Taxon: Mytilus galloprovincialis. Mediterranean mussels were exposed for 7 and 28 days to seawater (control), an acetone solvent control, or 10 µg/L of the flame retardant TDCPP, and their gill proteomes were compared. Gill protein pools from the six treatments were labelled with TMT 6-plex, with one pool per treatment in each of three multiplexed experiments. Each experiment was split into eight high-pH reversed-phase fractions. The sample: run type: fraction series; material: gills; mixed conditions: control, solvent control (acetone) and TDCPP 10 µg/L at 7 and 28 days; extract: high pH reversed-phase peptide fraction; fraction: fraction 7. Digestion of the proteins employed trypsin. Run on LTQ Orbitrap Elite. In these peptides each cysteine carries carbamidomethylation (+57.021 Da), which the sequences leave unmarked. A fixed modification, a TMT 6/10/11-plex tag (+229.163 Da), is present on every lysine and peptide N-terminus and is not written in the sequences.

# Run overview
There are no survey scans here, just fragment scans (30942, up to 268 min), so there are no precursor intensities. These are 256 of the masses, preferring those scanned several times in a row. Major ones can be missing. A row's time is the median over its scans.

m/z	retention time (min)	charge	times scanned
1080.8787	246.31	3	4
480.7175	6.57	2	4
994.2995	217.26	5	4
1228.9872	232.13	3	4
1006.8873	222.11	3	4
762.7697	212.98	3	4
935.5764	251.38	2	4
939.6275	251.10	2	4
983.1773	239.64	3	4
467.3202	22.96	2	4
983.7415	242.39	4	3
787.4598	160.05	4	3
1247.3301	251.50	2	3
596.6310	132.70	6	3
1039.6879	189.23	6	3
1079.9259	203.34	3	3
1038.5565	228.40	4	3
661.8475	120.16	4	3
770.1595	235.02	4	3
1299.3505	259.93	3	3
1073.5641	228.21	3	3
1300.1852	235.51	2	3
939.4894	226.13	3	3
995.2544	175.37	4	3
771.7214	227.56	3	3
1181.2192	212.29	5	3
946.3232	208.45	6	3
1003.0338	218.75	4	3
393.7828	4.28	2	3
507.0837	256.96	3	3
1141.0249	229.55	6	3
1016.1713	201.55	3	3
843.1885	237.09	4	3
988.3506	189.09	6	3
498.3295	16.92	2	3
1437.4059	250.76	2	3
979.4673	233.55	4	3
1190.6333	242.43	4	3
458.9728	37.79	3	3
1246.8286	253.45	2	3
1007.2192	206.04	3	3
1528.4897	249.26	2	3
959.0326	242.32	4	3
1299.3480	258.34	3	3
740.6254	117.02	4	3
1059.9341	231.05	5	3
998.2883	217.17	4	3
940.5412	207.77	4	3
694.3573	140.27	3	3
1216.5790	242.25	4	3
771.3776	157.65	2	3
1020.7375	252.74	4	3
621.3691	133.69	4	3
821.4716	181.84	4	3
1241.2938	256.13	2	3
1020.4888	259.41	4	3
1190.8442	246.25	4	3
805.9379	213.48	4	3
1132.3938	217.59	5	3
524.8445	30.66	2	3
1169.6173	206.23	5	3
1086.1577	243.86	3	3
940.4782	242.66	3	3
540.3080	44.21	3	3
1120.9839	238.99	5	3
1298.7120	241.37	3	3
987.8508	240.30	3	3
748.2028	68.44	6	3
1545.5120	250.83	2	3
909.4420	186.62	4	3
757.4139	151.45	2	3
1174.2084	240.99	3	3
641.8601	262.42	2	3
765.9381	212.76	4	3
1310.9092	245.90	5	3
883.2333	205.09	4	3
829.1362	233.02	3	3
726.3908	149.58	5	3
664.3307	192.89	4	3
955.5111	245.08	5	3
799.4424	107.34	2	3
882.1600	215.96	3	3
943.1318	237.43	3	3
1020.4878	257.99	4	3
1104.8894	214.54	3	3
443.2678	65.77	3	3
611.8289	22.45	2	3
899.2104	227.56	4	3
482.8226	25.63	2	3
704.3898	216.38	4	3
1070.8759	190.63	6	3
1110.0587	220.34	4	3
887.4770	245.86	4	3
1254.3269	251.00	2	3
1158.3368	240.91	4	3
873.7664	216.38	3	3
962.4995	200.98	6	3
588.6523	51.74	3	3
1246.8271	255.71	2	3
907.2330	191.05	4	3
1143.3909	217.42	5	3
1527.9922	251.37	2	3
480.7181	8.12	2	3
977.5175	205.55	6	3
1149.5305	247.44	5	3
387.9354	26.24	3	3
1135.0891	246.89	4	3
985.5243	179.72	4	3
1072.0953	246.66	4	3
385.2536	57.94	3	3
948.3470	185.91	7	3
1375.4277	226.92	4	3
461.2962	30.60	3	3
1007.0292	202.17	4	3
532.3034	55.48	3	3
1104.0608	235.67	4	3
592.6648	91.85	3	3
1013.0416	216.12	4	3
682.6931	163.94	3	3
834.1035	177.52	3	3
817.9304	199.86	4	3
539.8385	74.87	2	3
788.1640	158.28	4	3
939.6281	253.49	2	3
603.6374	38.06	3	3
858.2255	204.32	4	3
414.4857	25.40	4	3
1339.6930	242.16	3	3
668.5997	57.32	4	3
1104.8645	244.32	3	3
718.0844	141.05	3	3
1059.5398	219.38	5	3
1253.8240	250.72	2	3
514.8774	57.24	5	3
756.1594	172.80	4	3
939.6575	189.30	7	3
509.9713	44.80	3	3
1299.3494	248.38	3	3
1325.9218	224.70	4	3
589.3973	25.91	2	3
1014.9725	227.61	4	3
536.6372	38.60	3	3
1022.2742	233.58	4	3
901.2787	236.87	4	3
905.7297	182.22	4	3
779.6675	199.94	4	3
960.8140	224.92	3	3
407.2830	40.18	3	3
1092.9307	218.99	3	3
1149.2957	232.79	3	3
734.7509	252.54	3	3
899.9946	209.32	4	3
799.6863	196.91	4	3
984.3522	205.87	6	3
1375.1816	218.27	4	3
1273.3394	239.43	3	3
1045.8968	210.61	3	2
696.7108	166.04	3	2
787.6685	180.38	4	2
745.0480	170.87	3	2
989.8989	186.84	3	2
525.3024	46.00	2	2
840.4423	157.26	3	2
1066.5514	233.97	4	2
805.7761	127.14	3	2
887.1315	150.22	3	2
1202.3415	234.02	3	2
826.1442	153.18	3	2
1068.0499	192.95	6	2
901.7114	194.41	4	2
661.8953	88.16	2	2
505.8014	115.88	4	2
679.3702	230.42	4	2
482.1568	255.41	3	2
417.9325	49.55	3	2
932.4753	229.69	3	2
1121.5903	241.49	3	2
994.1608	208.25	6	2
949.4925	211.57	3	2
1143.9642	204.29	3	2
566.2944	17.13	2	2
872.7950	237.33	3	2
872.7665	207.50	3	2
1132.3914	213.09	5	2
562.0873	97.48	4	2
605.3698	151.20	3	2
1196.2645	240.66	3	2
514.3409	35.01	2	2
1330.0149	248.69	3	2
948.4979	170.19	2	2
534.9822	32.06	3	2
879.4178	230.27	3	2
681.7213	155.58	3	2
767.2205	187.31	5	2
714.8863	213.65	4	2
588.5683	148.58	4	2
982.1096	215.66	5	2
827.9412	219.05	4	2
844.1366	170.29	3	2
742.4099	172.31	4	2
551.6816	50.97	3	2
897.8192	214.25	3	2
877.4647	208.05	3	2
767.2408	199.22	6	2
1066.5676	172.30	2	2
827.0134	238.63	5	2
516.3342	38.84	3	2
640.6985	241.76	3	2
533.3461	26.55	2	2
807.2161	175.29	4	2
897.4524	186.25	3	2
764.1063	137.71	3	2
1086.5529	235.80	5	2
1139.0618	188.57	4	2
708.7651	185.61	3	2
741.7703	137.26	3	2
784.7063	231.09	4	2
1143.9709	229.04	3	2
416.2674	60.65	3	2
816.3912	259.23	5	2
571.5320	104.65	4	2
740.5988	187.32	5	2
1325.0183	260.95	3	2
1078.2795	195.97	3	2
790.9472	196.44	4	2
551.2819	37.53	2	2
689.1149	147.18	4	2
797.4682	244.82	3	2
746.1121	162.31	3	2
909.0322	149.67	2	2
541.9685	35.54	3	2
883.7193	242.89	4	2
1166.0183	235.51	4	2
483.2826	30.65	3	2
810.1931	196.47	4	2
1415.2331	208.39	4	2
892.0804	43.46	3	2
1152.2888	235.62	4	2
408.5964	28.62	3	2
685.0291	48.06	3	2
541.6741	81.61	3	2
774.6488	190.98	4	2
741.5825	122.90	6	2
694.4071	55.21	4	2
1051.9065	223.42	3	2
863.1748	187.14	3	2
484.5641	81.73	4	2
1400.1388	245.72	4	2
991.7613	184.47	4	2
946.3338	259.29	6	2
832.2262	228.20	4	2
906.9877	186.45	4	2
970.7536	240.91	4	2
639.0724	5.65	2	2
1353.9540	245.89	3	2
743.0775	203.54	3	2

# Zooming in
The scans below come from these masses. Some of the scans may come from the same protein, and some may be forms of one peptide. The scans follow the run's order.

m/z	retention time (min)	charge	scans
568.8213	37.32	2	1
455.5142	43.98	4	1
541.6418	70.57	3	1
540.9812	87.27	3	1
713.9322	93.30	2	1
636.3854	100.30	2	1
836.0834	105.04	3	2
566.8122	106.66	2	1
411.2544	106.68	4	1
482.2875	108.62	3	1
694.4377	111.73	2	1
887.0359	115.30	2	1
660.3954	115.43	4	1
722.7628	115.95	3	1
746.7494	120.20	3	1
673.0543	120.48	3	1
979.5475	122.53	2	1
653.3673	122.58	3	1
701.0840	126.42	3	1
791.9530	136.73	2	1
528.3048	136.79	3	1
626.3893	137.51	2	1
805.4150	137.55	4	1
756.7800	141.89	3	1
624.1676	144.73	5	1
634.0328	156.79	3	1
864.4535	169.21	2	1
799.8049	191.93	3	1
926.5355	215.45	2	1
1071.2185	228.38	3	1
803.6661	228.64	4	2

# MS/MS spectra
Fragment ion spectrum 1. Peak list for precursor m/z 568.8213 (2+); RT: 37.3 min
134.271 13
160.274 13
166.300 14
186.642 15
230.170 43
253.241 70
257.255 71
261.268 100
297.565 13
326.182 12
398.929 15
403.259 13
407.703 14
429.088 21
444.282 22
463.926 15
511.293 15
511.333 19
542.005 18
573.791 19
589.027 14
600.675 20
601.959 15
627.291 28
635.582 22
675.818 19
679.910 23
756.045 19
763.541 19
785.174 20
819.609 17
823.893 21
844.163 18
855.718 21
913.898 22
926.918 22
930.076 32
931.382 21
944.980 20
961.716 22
Sequence: no confident match

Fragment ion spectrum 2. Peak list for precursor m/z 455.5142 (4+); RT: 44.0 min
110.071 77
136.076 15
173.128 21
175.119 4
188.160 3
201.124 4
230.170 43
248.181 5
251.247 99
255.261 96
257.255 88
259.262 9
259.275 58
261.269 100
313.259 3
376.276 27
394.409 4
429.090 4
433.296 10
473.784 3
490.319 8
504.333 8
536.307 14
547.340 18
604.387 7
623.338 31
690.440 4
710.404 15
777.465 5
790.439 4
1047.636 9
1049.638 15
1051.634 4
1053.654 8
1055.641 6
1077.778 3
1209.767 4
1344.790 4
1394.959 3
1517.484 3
Sequence: KTEELHSCK (confidence 99%)
Peak annotations: {"376.276": "y1", "536.307": "y2", "623.338": "y3", "473.784": "b4²⁺", "110.071": "imm H", "230.170": "whole tag"}

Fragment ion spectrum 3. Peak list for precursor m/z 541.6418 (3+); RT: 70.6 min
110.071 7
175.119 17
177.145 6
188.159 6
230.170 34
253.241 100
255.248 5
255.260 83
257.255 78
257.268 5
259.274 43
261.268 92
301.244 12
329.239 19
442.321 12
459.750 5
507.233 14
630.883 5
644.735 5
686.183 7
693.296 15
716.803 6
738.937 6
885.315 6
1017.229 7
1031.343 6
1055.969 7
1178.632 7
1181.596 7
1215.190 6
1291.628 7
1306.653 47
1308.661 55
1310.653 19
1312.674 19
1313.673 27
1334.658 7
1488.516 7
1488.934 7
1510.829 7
Sequence: VLMKGEACTR (confidence 80%)
Peak annotations: {"175.119": "y1", "507.233": "y4", "693.296": "y6", "1181.596": "y8", "329.239": "b1", "442.321": "b2", "301.244": "a1", "230.170": "whole tag"}

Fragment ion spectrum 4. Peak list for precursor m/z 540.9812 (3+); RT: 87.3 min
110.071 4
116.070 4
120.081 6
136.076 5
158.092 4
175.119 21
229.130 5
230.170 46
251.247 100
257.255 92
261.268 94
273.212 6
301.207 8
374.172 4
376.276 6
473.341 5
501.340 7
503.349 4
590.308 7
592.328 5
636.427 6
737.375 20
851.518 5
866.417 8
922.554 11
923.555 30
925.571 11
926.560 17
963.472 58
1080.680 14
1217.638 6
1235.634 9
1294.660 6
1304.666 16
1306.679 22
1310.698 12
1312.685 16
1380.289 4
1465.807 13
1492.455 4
Sequence: AKPEFMAAAAR (confidence 99%)
Peak annotations: {"175.119": "y1", "590.308": "y6", "737.375": "y7", "866.417": "y8", "963.472": "y9", "301.207": "b1", "158.092": "y1-NH3", "229.130": "y2-NH3", "273.212": "a1", "120.081": "imm F", "230.170": "whole tag"}

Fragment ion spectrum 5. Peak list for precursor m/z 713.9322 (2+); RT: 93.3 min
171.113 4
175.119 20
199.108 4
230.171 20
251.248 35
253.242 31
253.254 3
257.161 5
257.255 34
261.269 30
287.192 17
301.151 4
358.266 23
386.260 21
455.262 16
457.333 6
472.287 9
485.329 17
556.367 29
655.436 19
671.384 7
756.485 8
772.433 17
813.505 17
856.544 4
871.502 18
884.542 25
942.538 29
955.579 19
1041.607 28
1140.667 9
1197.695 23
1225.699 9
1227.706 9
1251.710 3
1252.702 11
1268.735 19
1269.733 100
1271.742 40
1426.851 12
Sequence: GVVAVTGAAPTVR (confidence 99%)
Peak annotations: {"175.119": "y1", "472.287": "y4", "671.384": "y7", "772.433": "y8", "871.502": "y9", "942.538": "y10", "1041.607": "y11", "1140.667": "y12", "287.192": "b1", "386.260": "b2", "485.329": "b3", "556.367": "b4", "655.436": "b5", "756.485": "b6", "813.505": "b7", "884.542": "b8", "955.579": "b9", "257.161": "y2-NH3", "455.262": "y4-NH3", "358.266": "a2", "457.333": "a3", "856.544": "a8", "1426.851": "prec", "171.113": "internal VA", "199.108": "internal PT", "301.151": "internal TGAA", "230.171": "whole tag"}

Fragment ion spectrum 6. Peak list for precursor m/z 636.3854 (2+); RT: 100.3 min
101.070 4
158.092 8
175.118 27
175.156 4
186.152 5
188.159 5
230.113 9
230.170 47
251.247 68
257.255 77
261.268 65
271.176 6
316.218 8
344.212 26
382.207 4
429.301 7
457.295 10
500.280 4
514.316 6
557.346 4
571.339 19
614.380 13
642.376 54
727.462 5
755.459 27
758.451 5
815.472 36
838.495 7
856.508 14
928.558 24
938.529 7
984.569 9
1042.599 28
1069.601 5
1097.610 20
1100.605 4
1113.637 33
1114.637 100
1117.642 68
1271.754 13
Sequence: NIGGAITQIR (confidence 99%)
Peak annotations: {"175.118": "y1", "758.451": "y7", "815.472": "y8", "928.558": "y9", "344.212": "b1", "457.295": "b2", "514.316": "b3", "571.339": "b4", "642.376": "b5", "755.459": "b6", "856.508": "b7", "984.569": "b8", "158.092": "y1-NH3", "271.176": "y2-NH3", "500.280": "y4-NH3", "838.495": "b7-H2O", "316.218": "a1", "429.301": "a2", "614.380": "a5", "727.462": "a6", "1271.754": "prec", "101.070": "imm Q", "230.170": "whole tag"}

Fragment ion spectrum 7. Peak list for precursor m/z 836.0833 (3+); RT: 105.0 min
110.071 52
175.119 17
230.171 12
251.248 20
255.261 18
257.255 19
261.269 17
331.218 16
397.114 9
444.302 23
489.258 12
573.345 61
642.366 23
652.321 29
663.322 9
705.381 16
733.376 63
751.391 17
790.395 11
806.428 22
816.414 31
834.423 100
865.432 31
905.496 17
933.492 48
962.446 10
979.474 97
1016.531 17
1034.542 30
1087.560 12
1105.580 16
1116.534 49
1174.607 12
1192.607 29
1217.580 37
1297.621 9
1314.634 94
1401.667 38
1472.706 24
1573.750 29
Sequence: TLECTVTASPTHNNVYWQR (confidence 99%)
Peak annotations: {"175.119": "y1", "489.258": "y3", "652.321": "y4", "751.391": "y5", "865.432": "y6", "979.474": "y7", "1116.534": "y8", "1217.580": "y9", "1314.634": "y10", "1401.667": "y11", "1472.706": "y12", "1573.750": "y13", "331.218": "b1", "444.302": "b2", "573.345": "b3", "733.376": "b4", "834.423": "b5", "933.492": "b6", "1034.542": "b7", "1105.580": "b8", "1192.607": "b9", "962.446": "y7-NH3", "816.414": "b5-H2O", "1016.531": "b7-H2O", "1087.560": "b8-H2O", "1174.607": "b9-H2O", "705.381": "a4", "806.428": "a5", "905.496": "a6", "663.322": "internal PTHNNV", "110.071": "imm H", "230.171": "whole tag"}

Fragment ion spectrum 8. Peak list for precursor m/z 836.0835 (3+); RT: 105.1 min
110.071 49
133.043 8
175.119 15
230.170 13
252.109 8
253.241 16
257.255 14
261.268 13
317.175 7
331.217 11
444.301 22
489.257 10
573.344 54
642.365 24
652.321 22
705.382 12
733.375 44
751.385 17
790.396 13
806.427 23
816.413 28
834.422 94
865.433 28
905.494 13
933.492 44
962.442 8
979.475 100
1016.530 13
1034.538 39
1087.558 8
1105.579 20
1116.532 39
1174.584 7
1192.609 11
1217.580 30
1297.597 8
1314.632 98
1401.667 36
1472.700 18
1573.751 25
The same precursor as scan 7 and at about the same time. The peaks in common include that scan's y6, y7, y8, y9, y10, y11, y12 and y13.
Sequence: TLECTVTASPTHNNVYWQR (confidence 99%)
Peak annotations: {"175.119": "y1", "489.257": "y3", "652.321": "y4", "751.385": "y5", "865.433": "y6", "979.475": "y7", "1116.532": "y8", "1217.580": "y9", "1314.632": "y10", "1401.667": "y11", "1472.700": "y12", "1573.751": "y13", "331.217": "b1", "444.301": "b2", "573.344": "b3", "733.375": "b4", "834.422": "b5", "933.492": "b6", "1034.538": "b7", "1105.579": "b8", "1192.609": "b9", "962.442": "y7-NH3", "1297.597": "y10-NH3", "816.413": "b5-H2O", "1016.530": "b7-H2O", "1087.558": "b8-H2O", "705.382": "a4", "806.427": "a5", "905.494": "a6", "252.109": "internal HN", "110.071": "imm H", "133.043": "imm C(cam)", "230.170": "whole tag"}

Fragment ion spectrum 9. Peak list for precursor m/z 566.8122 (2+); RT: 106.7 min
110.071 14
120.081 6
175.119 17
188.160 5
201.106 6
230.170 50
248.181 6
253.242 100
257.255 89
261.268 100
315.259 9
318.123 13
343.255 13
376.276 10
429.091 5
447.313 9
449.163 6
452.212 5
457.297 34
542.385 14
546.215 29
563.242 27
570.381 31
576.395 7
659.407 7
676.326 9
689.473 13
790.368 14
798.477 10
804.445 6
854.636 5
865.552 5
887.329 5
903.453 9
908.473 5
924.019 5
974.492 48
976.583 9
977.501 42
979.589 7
Sequence: INIPMCR (confidence 99%)
Peak annotations: {"175.119": "y1", "563.242": "y4", "676.326": "y5", "790.368": "y6", "343.255": "b1", "457.297": "b2", "570.381": "b3", "798.477": "b5", "318.123": "y2-NH3", "449.163": "y3-NH3", "546.215": "y4-NH3", "315.259": "a1", "542.385": "a3", "230.170": "whole tag"}

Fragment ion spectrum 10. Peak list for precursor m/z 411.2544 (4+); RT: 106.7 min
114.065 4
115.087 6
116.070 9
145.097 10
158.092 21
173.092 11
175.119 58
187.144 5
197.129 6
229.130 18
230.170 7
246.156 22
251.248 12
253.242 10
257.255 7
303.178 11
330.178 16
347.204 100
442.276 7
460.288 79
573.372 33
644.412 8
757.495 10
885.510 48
Sequence: RLRDDIALLTAR (confidence 99%)
Peak annotations: {"175.119": "y1", "246.156": "y2", "347.204": "y3", "460.288": "y4", "573.372": "y5", "644.412": "y6", "757.495": "y7", "885.510": "b5", "158.092": "y1-NH3", "229.130": "y2-NH3", "330.178": "y3-NH3", "442.276": "y4-H2O", "145.097": "internal TA-CO", "173.092": "internal TA", "230.170": "whole tag"}

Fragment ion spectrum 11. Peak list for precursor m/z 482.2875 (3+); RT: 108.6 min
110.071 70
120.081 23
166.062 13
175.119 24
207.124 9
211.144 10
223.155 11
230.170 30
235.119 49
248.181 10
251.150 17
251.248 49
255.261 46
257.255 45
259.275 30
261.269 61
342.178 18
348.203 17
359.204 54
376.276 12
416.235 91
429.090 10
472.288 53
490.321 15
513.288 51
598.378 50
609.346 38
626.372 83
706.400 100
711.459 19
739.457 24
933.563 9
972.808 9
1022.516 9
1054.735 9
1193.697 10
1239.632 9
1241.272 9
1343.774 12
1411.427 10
Sequence: ADPLLPHLPSR (confidence 99%)
Peak annotations: {"175.119": "y1", "359.204": "y3", "472.288": "y4", "609.346": "y5", "706.400": "y6", "416.235": "b2", "513.288": "b3", "626.372": "b4", "739.457": "b5", "342.178": "y3-NH3", "598.378": "a4", "711.459": "a5", "207.124": "internal PH-CO", "211.144": "internal PL", "223.155": "internal HL-CO", "235.119": "internal PH", "251.150": "internal HL", "348.203": "internal LPH", "110.071": "imm H", "230.170": "whole tag"}

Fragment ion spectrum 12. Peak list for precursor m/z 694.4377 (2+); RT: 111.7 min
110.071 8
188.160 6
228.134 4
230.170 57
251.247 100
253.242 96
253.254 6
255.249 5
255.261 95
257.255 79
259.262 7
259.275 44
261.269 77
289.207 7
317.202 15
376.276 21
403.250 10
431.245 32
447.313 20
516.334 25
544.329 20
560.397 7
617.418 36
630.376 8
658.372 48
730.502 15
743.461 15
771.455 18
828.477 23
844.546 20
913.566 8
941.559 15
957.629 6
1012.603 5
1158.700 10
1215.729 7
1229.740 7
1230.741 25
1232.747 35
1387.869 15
Sequence: SNINIGLAK (confidence 99%)
Peak annotations: {"376.276": "y1", "447.313": "y2", "560.397": "y3", "617.418": "y4", "730.502": "y5", "844.546": "y6", "957.629": "y7", "317.202": "b1", "431.245": "b2", "544.329": "b3", "658.372": "b4", "771.455": "b5", "828.477": "b6", "941.559": "b7", "1012.603": "b8", "289.207": "a1", "403.250": "a2", "516.334": "a3", "630.376": "a4", "743.461": "a5", "913.566": "a7", "1387.869": "prec", "230.170": "whole tag"}

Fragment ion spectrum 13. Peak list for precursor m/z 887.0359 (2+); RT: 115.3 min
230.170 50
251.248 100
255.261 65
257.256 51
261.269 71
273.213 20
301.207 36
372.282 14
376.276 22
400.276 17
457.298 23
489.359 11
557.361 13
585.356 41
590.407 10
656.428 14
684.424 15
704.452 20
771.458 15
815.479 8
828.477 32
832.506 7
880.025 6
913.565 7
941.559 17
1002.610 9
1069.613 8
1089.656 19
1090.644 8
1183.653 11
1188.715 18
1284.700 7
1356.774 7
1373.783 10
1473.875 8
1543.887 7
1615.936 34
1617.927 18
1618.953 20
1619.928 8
Sequence: AVGQVSGLQNTLK (confidence 99%)
Peak annotations: {"376.276": "y1", "489.359": "y2", "590.407": "y3", "704.452": "y4", "832.506": "y5", "1002.610": "y7", "1089.656": "y8", "1188.715": "y9", "1373.783": "y11", "301.207": "b1", "400.276": "b2", "457.298": "b3", "585.356": "b4", "684.424": "b5", "771.458": "b6", "828.477": "b7", "941.559": "b8", "1069.613": "b9", "1183.653": "b10", "1284.700": "b11", "815.479": "y5-NH3", "1356.774": "y11-NH3", "273.213": "a1", "372.282": "a2", "557.361": "a4", "656.428": "a5", "913.565": "a8", "230.170": "whole tag"}

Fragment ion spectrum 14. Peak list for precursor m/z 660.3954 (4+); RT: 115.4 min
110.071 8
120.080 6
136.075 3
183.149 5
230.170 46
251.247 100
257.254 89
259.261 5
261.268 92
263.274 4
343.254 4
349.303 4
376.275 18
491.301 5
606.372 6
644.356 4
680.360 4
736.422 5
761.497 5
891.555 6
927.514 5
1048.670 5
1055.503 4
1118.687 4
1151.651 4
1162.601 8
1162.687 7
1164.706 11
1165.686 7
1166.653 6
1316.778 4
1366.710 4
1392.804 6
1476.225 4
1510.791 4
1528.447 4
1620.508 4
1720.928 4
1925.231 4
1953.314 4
Sequence: SSKPIFQSAADSLKDK (confidence 90%)
Peak annotations: {"376.275": "y1", "491.301": "y2", "1048.670": "y5", "1392.804": "y9", "761.497": "b3", "1118.687": "b6", "1316.778": "b8-NH3", "120.080": "imm F", "230.170": "whole tag"}

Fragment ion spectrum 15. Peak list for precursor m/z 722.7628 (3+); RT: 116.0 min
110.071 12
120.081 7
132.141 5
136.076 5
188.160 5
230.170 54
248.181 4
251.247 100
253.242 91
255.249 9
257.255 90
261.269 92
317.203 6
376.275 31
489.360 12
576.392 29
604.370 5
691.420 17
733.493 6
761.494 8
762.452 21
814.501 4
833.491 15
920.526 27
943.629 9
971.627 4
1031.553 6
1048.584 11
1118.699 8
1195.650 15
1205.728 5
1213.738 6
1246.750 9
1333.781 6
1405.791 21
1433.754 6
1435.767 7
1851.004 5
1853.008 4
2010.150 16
Against scan 14, this peptide measures about 472.29 Da lighter. The peaks in common include scan 14's b3, b6 and y1. Moved by the same mass: that scan's y5 to 576.392 (y3 here), y9 to 920.526 (y7 here).
Sequence: SSKPIFQSAADSLK (confidence 99%)
Peak annotations: {"376.275": "y1", "489.360": "y2", "576.392": "y3", "691.420": "y4", "762.452": "y5", "833.491": "y6", "920.526": "y7", "1048.584": "y8", "1195.650": "y9", "1405.791": "y11", "317.203": "b1", "761.494": "b3", "971.627": "b5", "1118.699": "b6", "1246.750": "b7", "1333.781": "b8", "1031.553": "y8-NH3", "733.493": "a3", "943.629": "a5", "120.081": "imm F", "230.170": "whole tag"}

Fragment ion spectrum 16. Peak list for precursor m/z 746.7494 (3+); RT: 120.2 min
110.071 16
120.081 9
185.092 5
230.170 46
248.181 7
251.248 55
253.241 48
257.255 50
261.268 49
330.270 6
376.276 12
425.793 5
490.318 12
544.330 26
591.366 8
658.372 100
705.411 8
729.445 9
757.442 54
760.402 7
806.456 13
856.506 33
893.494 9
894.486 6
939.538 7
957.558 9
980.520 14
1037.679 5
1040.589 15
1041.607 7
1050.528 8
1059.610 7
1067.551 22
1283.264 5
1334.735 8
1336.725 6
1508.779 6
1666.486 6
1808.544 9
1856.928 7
Sequence: TVNNVVTTISSSTNTNK (confidence 99%)
Peak annotations: {"376.276": "y1", "490.318": "y2", "591.366": "y3", "705.411": "y4", "806.456": "y5", "893.494": "y6", "980.520": "y7", "1067.551": "y8", "544.330": "b3", "658.372": "b4", "757.442": "b5", "856.506": "b6", "957.558": "b7", "1050.528": "y8-NH3", "939.538": "b7-H2O", "1040.589": "b8-H2O", "729.445": "a5", "230.170": "whole tag"}

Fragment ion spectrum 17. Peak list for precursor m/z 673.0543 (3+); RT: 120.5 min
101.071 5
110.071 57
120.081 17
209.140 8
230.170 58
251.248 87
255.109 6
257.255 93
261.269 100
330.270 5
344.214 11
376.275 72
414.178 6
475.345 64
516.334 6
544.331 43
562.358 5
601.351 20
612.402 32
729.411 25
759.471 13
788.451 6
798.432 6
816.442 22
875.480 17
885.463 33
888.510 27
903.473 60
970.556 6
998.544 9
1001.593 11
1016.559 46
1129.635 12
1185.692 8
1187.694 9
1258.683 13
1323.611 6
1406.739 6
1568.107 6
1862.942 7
Sequence: NTVGQSSLIEFHVK (confidence 99%)
Peak annotations: {"376.275": "y1", "475.345": "y2", "612.402": "y3", "759.471": "y4", "888.510": "y5", "1001.593": "y6", "344.214": "b1", "544.331": "b3", "601.351": "b4", "729.411": "b5", "816.442": "b6", "903.473": "b7", "1016.559": "b8", "1129.635": "b9", "1258.683": "b10", "798.432": "b6-H2O", "885.463": "b7-H2O", "998.544": "b8-H2O", "516.334": "a3", "788.451": "a6", "875.480": "a7", "414.178": "internal EFH", "101.071": "imm Q", "110.071": "imm H", "120.081": "imm F", "230.170": "whole tag"}

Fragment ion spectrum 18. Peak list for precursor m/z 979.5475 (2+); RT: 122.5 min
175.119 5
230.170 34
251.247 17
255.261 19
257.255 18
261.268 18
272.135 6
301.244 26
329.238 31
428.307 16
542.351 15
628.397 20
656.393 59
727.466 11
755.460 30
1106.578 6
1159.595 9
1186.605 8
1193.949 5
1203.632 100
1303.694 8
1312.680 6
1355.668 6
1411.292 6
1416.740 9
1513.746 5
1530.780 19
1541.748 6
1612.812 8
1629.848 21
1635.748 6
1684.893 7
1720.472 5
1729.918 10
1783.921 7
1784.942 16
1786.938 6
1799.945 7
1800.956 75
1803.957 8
Sequence: VVNNVPTTLSITSNNR (confidence 90%)
Peak annotations: {"175.119": "y1", "1106.578": "y10", "1203.632": "y11", "1416.740": "y13", "1530.780": "y14", "1629.848": "y15", "329.238": "b1", "428.307": "b2", "542.351": "b3", "656.393": "b4", "755.460": "b5", "272.135": "y2-NH3", "1186.605": "y11-NH3", "1513.746": "y14-NH3", "1612.812": "y15-NH3", "301.244": "a1", "628.397": "a4", "727.466": "a5", "230.170": "whole tag"}

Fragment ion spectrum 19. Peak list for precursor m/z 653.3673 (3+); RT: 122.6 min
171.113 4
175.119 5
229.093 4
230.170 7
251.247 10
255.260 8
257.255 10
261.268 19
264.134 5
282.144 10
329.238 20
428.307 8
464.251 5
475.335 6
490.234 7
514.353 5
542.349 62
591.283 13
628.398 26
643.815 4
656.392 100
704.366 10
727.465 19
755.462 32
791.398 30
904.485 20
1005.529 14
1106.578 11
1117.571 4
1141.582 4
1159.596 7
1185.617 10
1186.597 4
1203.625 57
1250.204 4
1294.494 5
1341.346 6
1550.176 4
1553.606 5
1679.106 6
Same neutral mass as scan 18, in a different charge state and at about the same time. Recurring here: that scan's b1, b2, b3, b4, b5, y1, y10 and y11.
Sequence: VVNNVPTTLSITSNNR (confidence 99%)
Peak annotations: {"175.119": "y1", "490.234": "y4", "591.283": "y5", "704.366": "y6", "791.398": "y7", "904.485": "y8", "1005.529": "y9", "1106.578": "y10", "1203.625": "y11", "329.238": "b1", "428.307": "b2", "542.349": "b3", "656.392": "b4", "755.462": "b5", "1185.617": "y11-H2O", "1186.597": "y11-NH3", "514.353": "a3", "628.398": "a4", "727.465": "a5", "229.093": "internal NN", "230.170": "whole tag"}

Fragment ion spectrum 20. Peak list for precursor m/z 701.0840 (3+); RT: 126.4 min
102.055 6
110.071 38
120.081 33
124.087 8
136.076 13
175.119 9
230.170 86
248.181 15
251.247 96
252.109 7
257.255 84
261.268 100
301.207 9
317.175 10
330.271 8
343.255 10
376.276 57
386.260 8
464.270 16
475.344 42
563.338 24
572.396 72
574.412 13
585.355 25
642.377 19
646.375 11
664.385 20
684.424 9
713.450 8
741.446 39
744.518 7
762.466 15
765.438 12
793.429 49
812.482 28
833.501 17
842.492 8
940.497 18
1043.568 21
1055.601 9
Sequence: IQNGVTSNVNTGLVVK (confidence 99%)
Peak annotations: {"376.276": "y1", "475.344": "y2", "574.412": "y3", "744.518": "y5", "343.255": "b1", "585.355": "b3", "642.377": "b4", "741.446": "b5", "842.492": "b6", "1043.568": "b8", "713.450": "a5", "230.170": "whole tag"}
Probable co-eluting peptide: AYVTEFQTLKPQHNLPVK/4 at m/z 700.91, with b2 464.270, b3 563.338, y3 572.396, b4 664.385, b5 793.429, b6 940.497

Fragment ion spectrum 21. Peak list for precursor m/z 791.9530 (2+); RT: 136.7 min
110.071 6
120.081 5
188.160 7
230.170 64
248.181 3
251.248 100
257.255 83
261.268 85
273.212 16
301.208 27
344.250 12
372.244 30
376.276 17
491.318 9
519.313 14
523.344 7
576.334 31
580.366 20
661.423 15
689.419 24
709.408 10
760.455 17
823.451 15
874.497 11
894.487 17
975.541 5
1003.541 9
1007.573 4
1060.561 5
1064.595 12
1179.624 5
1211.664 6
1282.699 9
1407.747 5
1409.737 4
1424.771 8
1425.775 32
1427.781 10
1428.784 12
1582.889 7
Sequence: AAFGLANEGFK (confidence 99%)
Peak annotations: {"376.276": "y1", "523.344": "y2", "580.366": "y3", "709.408": "y4", "823.451": "y5", "894.487": "y6", "1007.573": "y7", "1064.595": "y8", "1211.664": "y9", "1282.699": "y10", "301.208": "b1", "372.244": "b2", "519.313": "b3", "576.334": "b4", "689.419": "b5", "760.455": "b6", "874.497": "b7", "1003.541": "b8", "1060.561": "b9", "273.212": "a1", "344.250": "a2", "491.318": "a3", "661.423": "a5", "975.541": "a8", "120.081": "imm F", "230.170": "whole tag"}

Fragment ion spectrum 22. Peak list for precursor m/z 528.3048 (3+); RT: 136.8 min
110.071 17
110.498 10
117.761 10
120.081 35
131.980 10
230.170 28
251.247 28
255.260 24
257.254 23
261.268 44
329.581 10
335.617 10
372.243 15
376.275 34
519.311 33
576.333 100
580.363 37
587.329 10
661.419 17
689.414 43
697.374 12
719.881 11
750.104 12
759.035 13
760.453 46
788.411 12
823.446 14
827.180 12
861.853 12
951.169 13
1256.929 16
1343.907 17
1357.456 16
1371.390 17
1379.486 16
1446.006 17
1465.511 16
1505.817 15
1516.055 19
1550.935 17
Same neutral mass as scan 21, in a different charge state and at about the same time. The peaks in common include scan 21's b2, b3, b4, b5, b6, y1, y3 and y5.
Sequence: AAFGLANEGFK (confidence 99%)
Peak annotations: {"376.275": "y1", "580.363": "y3", "823.446": "y5", "372.243": "b2", "519.311": "b3", "576.333": "b4", "689.414": "b5", "760.453": "b6", "661.419": "a5", "120.081": "imm F", "230.170": "whole tag"}

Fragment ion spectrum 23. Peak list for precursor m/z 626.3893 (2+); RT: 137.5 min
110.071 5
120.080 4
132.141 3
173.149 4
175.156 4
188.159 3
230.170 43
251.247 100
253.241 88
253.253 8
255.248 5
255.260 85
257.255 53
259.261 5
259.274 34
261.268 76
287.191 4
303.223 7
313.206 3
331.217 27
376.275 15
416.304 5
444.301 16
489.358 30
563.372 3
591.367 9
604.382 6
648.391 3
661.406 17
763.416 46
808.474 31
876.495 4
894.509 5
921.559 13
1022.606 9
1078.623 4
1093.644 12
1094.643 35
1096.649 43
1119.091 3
Sequence: TIFGDLK (confidence 99%)
Peak annotations: {"376.275": "y1", "489.358": "y2", "604.382": "y3", "661.406": "y4", "808.474": "y5", "921.559": "y6", "331.217": "b1", "444.301": "b2", "591.367": "b3", "648.391": "b4", "763.416": "b5", "876.495": "b6", "303.223": "a1", "416.304": "a2", "563.372": "a3", "120.080": "imm F", "230.170": "whole tag"}

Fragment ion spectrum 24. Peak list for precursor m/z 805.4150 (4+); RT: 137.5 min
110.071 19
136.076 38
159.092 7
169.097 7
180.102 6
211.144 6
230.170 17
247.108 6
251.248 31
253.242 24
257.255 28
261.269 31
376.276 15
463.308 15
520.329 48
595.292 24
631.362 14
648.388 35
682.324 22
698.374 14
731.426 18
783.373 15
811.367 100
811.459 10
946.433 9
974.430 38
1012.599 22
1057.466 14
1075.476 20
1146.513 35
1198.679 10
Sequence: SYDSEYTAPLVNHHIWPALM[+15.9949]QGSK (confidence 85%)
Peak annotations: {"376.276": "y1", "463.308": "y2", "520.329": "y3", "648.388": "y4", "595.292": "b3", "682.324": "b4", "811.367": "b5", "974.430": "b6", "1075.476": "b7", "1146.513": "b8", "631.362": "y4-NH3", "731.426": "y5-CH4SO", "1012.599": "y8-CH4SO", "1198.679": "y9-CH4SO", "1057.466": "b7-H2O", "783.373": "a5", "946.433": "a6", "169.097": "internal AP", "211.144": "internal PL", "698.374": "internal PLVNHH", "110.071": "imm H", "136.076": "imm Y", "159.092": "imm W", "230.170": "whole tag"}

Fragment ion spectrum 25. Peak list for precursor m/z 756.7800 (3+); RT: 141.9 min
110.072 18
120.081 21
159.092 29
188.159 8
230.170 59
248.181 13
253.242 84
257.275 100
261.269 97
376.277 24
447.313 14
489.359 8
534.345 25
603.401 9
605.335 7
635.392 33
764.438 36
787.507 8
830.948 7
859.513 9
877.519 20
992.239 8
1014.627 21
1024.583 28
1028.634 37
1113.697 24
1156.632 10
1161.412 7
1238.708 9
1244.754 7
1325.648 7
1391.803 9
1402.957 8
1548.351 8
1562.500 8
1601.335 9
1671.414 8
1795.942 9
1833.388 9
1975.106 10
Sequence: AKELNVMFIETSAK (confidence 99%)
Peak annotations: {"376.277": "y1", "447.313": "y2", "534.345": "y3", "635.392": "y4", "764.438": "y5", "877.519": "y6", "1024.583": "y7", "787.507": "b3", "1014.627": "b5", "1113.697": "b6", "1244.754": "b7", "1391.803": "b8", "859.513": "y6-H2O", "120.081": "imm F", "230.170": "whole tag"}

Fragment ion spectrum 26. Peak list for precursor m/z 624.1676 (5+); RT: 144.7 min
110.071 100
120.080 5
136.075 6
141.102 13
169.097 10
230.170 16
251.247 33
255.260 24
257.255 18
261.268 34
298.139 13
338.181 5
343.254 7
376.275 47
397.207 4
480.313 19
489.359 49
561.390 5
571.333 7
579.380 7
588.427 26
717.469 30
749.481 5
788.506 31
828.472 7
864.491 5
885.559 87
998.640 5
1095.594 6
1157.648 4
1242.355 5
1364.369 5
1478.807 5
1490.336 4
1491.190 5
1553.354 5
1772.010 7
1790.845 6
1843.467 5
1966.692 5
Sequence: GVGPEKDHVYLQLSHLPAEVLK (confidence 90%)
Peak annotations: {"376.275": "y1", "489.359": "y2", "588.427": "y3", "717.469": "y4", "788.506": "y5", "885.559": "y6", "998.640": "y7", "571.333": "b7²⁺", "141.102": "internal PA-CO", "169.097": "internal PA", "298.139": "internal PAE", "338.181": "internal LSH", "397.207": "internal PAEV", "110.071": "imm H", "136.075": "imm Y", "230.170": "whole tag"}

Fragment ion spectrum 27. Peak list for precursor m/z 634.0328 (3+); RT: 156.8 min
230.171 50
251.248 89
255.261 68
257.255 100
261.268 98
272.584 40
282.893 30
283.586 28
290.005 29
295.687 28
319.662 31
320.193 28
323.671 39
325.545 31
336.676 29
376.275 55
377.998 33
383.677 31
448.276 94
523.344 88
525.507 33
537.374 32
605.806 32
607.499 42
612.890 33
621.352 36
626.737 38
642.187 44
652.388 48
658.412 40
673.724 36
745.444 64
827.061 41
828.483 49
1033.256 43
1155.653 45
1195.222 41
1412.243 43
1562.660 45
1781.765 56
Sequence: FAPISTVTTTEFK (confidence 99%)
Peak annotations: {"376.275": "y1", "523.344": "y2", "652.388": "y3", "1155.653": "y8", "448.276": "b2", "658.412": "b4", "745.444": "b5", "828.483": "b6-H2O", "230.171": "whole tag"}

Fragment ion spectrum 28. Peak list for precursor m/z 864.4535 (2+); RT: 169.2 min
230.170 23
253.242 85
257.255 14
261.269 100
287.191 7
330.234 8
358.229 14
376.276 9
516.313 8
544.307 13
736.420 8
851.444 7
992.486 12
Sequence: GAWWFDTCVK (confidence 99%)
Peak annotations: {"376.276": "y1", "736.420": "y4", "851.444": "y5", "287.191": "b1", "358.229": "b2", "544.307": "b3", "992.486": "b6", "330.234": "a2", "516.313": "a3", "230.170": "whole tag"}

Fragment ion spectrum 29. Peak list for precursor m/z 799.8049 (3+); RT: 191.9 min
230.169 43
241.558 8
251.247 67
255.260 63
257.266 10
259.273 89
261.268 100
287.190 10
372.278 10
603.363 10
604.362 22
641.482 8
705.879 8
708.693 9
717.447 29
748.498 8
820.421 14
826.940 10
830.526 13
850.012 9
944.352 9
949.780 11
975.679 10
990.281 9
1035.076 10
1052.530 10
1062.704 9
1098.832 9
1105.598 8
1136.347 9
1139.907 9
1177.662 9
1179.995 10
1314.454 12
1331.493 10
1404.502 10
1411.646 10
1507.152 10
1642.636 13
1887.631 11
Sequence: GIGFILYNLKEDAEK (confidence 90%)
Peak annotations: {"820.421": "y5", "287.190": "b1", "604.362": "b4", "717.447": "b5", "830.526": "b6", "372.278": "a2", "230.169": "whole tag"}

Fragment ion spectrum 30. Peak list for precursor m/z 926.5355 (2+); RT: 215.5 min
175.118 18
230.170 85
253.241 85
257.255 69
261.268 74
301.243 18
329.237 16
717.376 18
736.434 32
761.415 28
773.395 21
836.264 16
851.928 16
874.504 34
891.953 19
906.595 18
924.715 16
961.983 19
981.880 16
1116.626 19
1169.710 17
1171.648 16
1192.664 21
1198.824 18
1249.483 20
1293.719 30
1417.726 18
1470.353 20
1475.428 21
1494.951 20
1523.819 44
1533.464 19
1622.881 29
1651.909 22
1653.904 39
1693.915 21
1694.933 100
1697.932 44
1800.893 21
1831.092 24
Sequence: VETTTLIEFITTVR (confidence 90%)
Peak annotations: {"175.118": "y1", "736.434": "y6", "1293.719": "y11", "1523.819": "y13", "329.237": "b1", "761.415": "b5", "874.504": "b6", "1116.626": "b8", "301.243": "a1", "230.170": "whole tag"}

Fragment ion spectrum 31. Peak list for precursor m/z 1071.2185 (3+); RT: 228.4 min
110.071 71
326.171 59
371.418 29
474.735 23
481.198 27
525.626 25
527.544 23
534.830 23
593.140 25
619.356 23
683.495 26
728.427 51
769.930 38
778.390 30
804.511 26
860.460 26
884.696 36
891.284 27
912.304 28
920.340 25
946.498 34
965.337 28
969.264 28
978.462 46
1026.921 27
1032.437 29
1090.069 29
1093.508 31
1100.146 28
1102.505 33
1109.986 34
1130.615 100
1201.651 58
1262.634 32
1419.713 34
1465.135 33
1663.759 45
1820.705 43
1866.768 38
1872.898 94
Sequence: LAWQMSALAHPLDIAVATDAELFDNNR (confidence 90%)
Peak annotations: {"778.390": "y6", "978.462": "y8", "1093.508": "y9", "1663.759": "y15", "728.427": "b4", "946.498": "b6", "1130.615": "b8", "1201.651": "b9", "326.171": "internal PLD", "110.071": "imm H"}

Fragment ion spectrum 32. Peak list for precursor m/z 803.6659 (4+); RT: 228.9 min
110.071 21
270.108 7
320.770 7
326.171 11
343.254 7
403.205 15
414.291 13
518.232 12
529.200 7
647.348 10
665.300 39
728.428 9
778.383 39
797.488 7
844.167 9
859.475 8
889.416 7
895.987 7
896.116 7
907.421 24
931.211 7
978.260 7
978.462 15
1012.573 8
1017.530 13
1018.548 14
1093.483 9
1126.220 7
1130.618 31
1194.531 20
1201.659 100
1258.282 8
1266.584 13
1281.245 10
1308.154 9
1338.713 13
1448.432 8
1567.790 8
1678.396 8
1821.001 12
Same neutral mass as scan 31, in a different charge state and at about the same time. Shared peaks include scan 31's b4, b8, b9, y6, y8 and y9.
Sequence: LAWQMSALAHPLDIAVATDAELFDNNR (confidence 99%)
Peak annotations: {"403.205": "y3", "518.232": "y4", "665.300": "y5", "778.383": "y6", "907.421": "y7", "978.462": "y8", "1093.483": "y9", "1194.531": "y10", "343.254": "b1", "414.291": "b2", "728.428": "b4", "859.475": "b5", "1017.530": "b7", "1130.618": "b8", "1201.659": "b9", "1338.713": "b10", "889.416": "y7-H2O", "326.171": "internal PLD", "110.071": "imm H"}

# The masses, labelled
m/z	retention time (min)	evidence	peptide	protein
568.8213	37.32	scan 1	no label	-
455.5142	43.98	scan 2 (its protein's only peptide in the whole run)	KTEELHSCK	Coiled-coil domain-containing protein 39 (A0A8B6DXB5) (rests on one peptide)
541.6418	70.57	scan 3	VLMKGEACTR (uncertain)	Mitochondria-eating protein (A0A8B6E895), if the peptide is right
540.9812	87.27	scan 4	AKPEFMAAAAR	Protein disulfide isomerase family A, member 5 (A0A8B6H751)
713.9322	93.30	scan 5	GVVAVTGAAPTVR	Hemicentin (A0A8B6HCL2)
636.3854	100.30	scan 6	NIGGAITQIR	Hemicentin (A0A8B6HCL2)
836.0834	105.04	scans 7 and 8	TLECTVTASPTHNNVYWQR	Hemicentin (A0A8B6HCL2)
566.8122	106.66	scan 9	INIPMCR	Fibroblast growth factor receptor 3 (A0A8B6D889)
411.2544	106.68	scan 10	RLRDDIALLTAR	Mitochondria-eating protein (A0A8B6E895)
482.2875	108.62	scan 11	ADPLLPHLPSR	Fibroblast growth factor receptor 3 (A0A8B6D889)
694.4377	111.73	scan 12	SNINIGLAK	Hemicentin (A0A8B6HCL2)
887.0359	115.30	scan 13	AVGQVSGLQNTLK	Sperm-associated antigen 16 protein (A0A8B6CBF6)
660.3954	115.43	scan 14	SSKPIFQSAADSLKDK	Protein disulfide isomerase family A, member 5 (A0A8B6H751)
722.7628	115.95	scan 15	SSKPIFQSAADSLK	Protein disulfide isomerase family A, member 5 (A0A8B6H751)
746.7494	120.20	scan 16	TVNNVVTTISSSTNTNK	Hemicentin (A0A8B6HCL2)
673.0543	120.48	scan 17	NTVGQSSLIEFHVK	Hemicentin (A0A8B6HCL2)
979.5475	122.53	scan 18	VVNNVPTTLSITSNNR	Hemicentin (A0A8B6HCL2)
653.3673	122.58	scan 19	VVNNVPTTLSITSNNR	Hemicentin (A0A8B6HCL2)
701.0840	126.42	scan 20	IQNGVTSNVNTGLVVK	Hemicentin (A0A8B6HCL2)
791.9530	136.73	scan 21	AAFGLANEGFK	Succinate dehydrogenase (Ubiquinone) flavoprotein subunit (A0A8B6D2H6)
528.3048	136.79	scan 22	AAFGLANEGFK	Succinate dehydrogenase (Ubiquinone) flavoprotein subunit (A0A8B6D2H6)
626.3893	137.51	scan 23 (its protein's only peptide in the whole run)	TIFGDLK	EGF-like domain-containing protein (A0A8B6FFI7) (rests on one peptide)
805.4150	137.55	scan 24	SYDSEYTAPLVNHHIWPALM[+15.9949]QGSK	Mitochondria-eating protein (A0A8B6E895)
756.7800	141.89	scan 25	AKELNVMFIETSAK	Ras-related protein Rab-6A (A0A8B6CTB8)
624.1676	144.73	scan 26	GVGPEKDHVYLQLSHLPAEVLK	Succinate dehydrogenase (Ubiquinone) flavoprotein subunit (A0A8B6D2H6)
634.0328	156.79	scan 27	FAPISTVTTTEFK	Hemicentin (A0A8B6HCL2)
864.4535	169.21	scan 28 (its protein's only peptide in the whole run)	GAWWFDTCVK	Fibrinogen-related protein (E5KXF1) (rests on one peptide)
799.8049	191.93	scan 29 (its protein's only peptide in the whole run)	GIGFILYNLKEDAEK	ELAV like protein 2/3/4 (A0A8B6C6U9) (rests on one peptide)
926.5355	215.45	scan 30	VETTTLIEFITTVR	Mitochondria-eating protein (A0A8B6E895)
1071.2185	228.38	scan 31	LAWQMSALAHPLDIAVATDAELFDNNR	Mitochondria-eating protein (A0A8B6E895)
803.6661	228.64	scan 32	LAWQMSALAHPLDIAVATDAELFDNNR	Mitochondria-eating protein (A0A8B6E895)

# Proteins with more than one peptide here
- Scans 4, 14 and 15: 3 peptides of Protein disulfide isomerase family A, member 5 (MGAL_10B034982, A0A8B6H751). These scans cover residues 90-100 and 344-359 of its 422 residues.
- Scans 5, 6, 7, 8, 12, 16, 17, 18, 19, 20 and 27: 9 peptides of Hemicentin (MGAL_10B039176, A0A8B6HCL2). These scans cover residues 448-457, 1478-1493, 1880-1896, 1988-1996, 2662-2680, 3542-3554, 3687-3702, 4020-4032 and 4090-4103 of its 4279 residues.
- Scans 9 and 11: 2 peptides of Fibroblast growth factor receptor 3 (MGAL_10B077166, A0A8B6D889). These scans cover residues 17-23 and 79-89 of its 379 residues.
- Scans 10, 24, 30, 31 and 32: 4 peptides of Mitochondria-eating protein (MGAL_10B062351, A0A8B6E895). These scans cover residues 202-213, 445-471, 475-498 and 679-692 of its 810 residues. Scan 3 may belong here too.
- Scans 21, 22 and 26: 2 peptides of Succinate dehydrogenase (Ubiquinone) flavoprotein subunit (MGAL_10B018239, A0A8B6D2H6). These scans cover residues 79-89 and 359-380 of its 442 residues.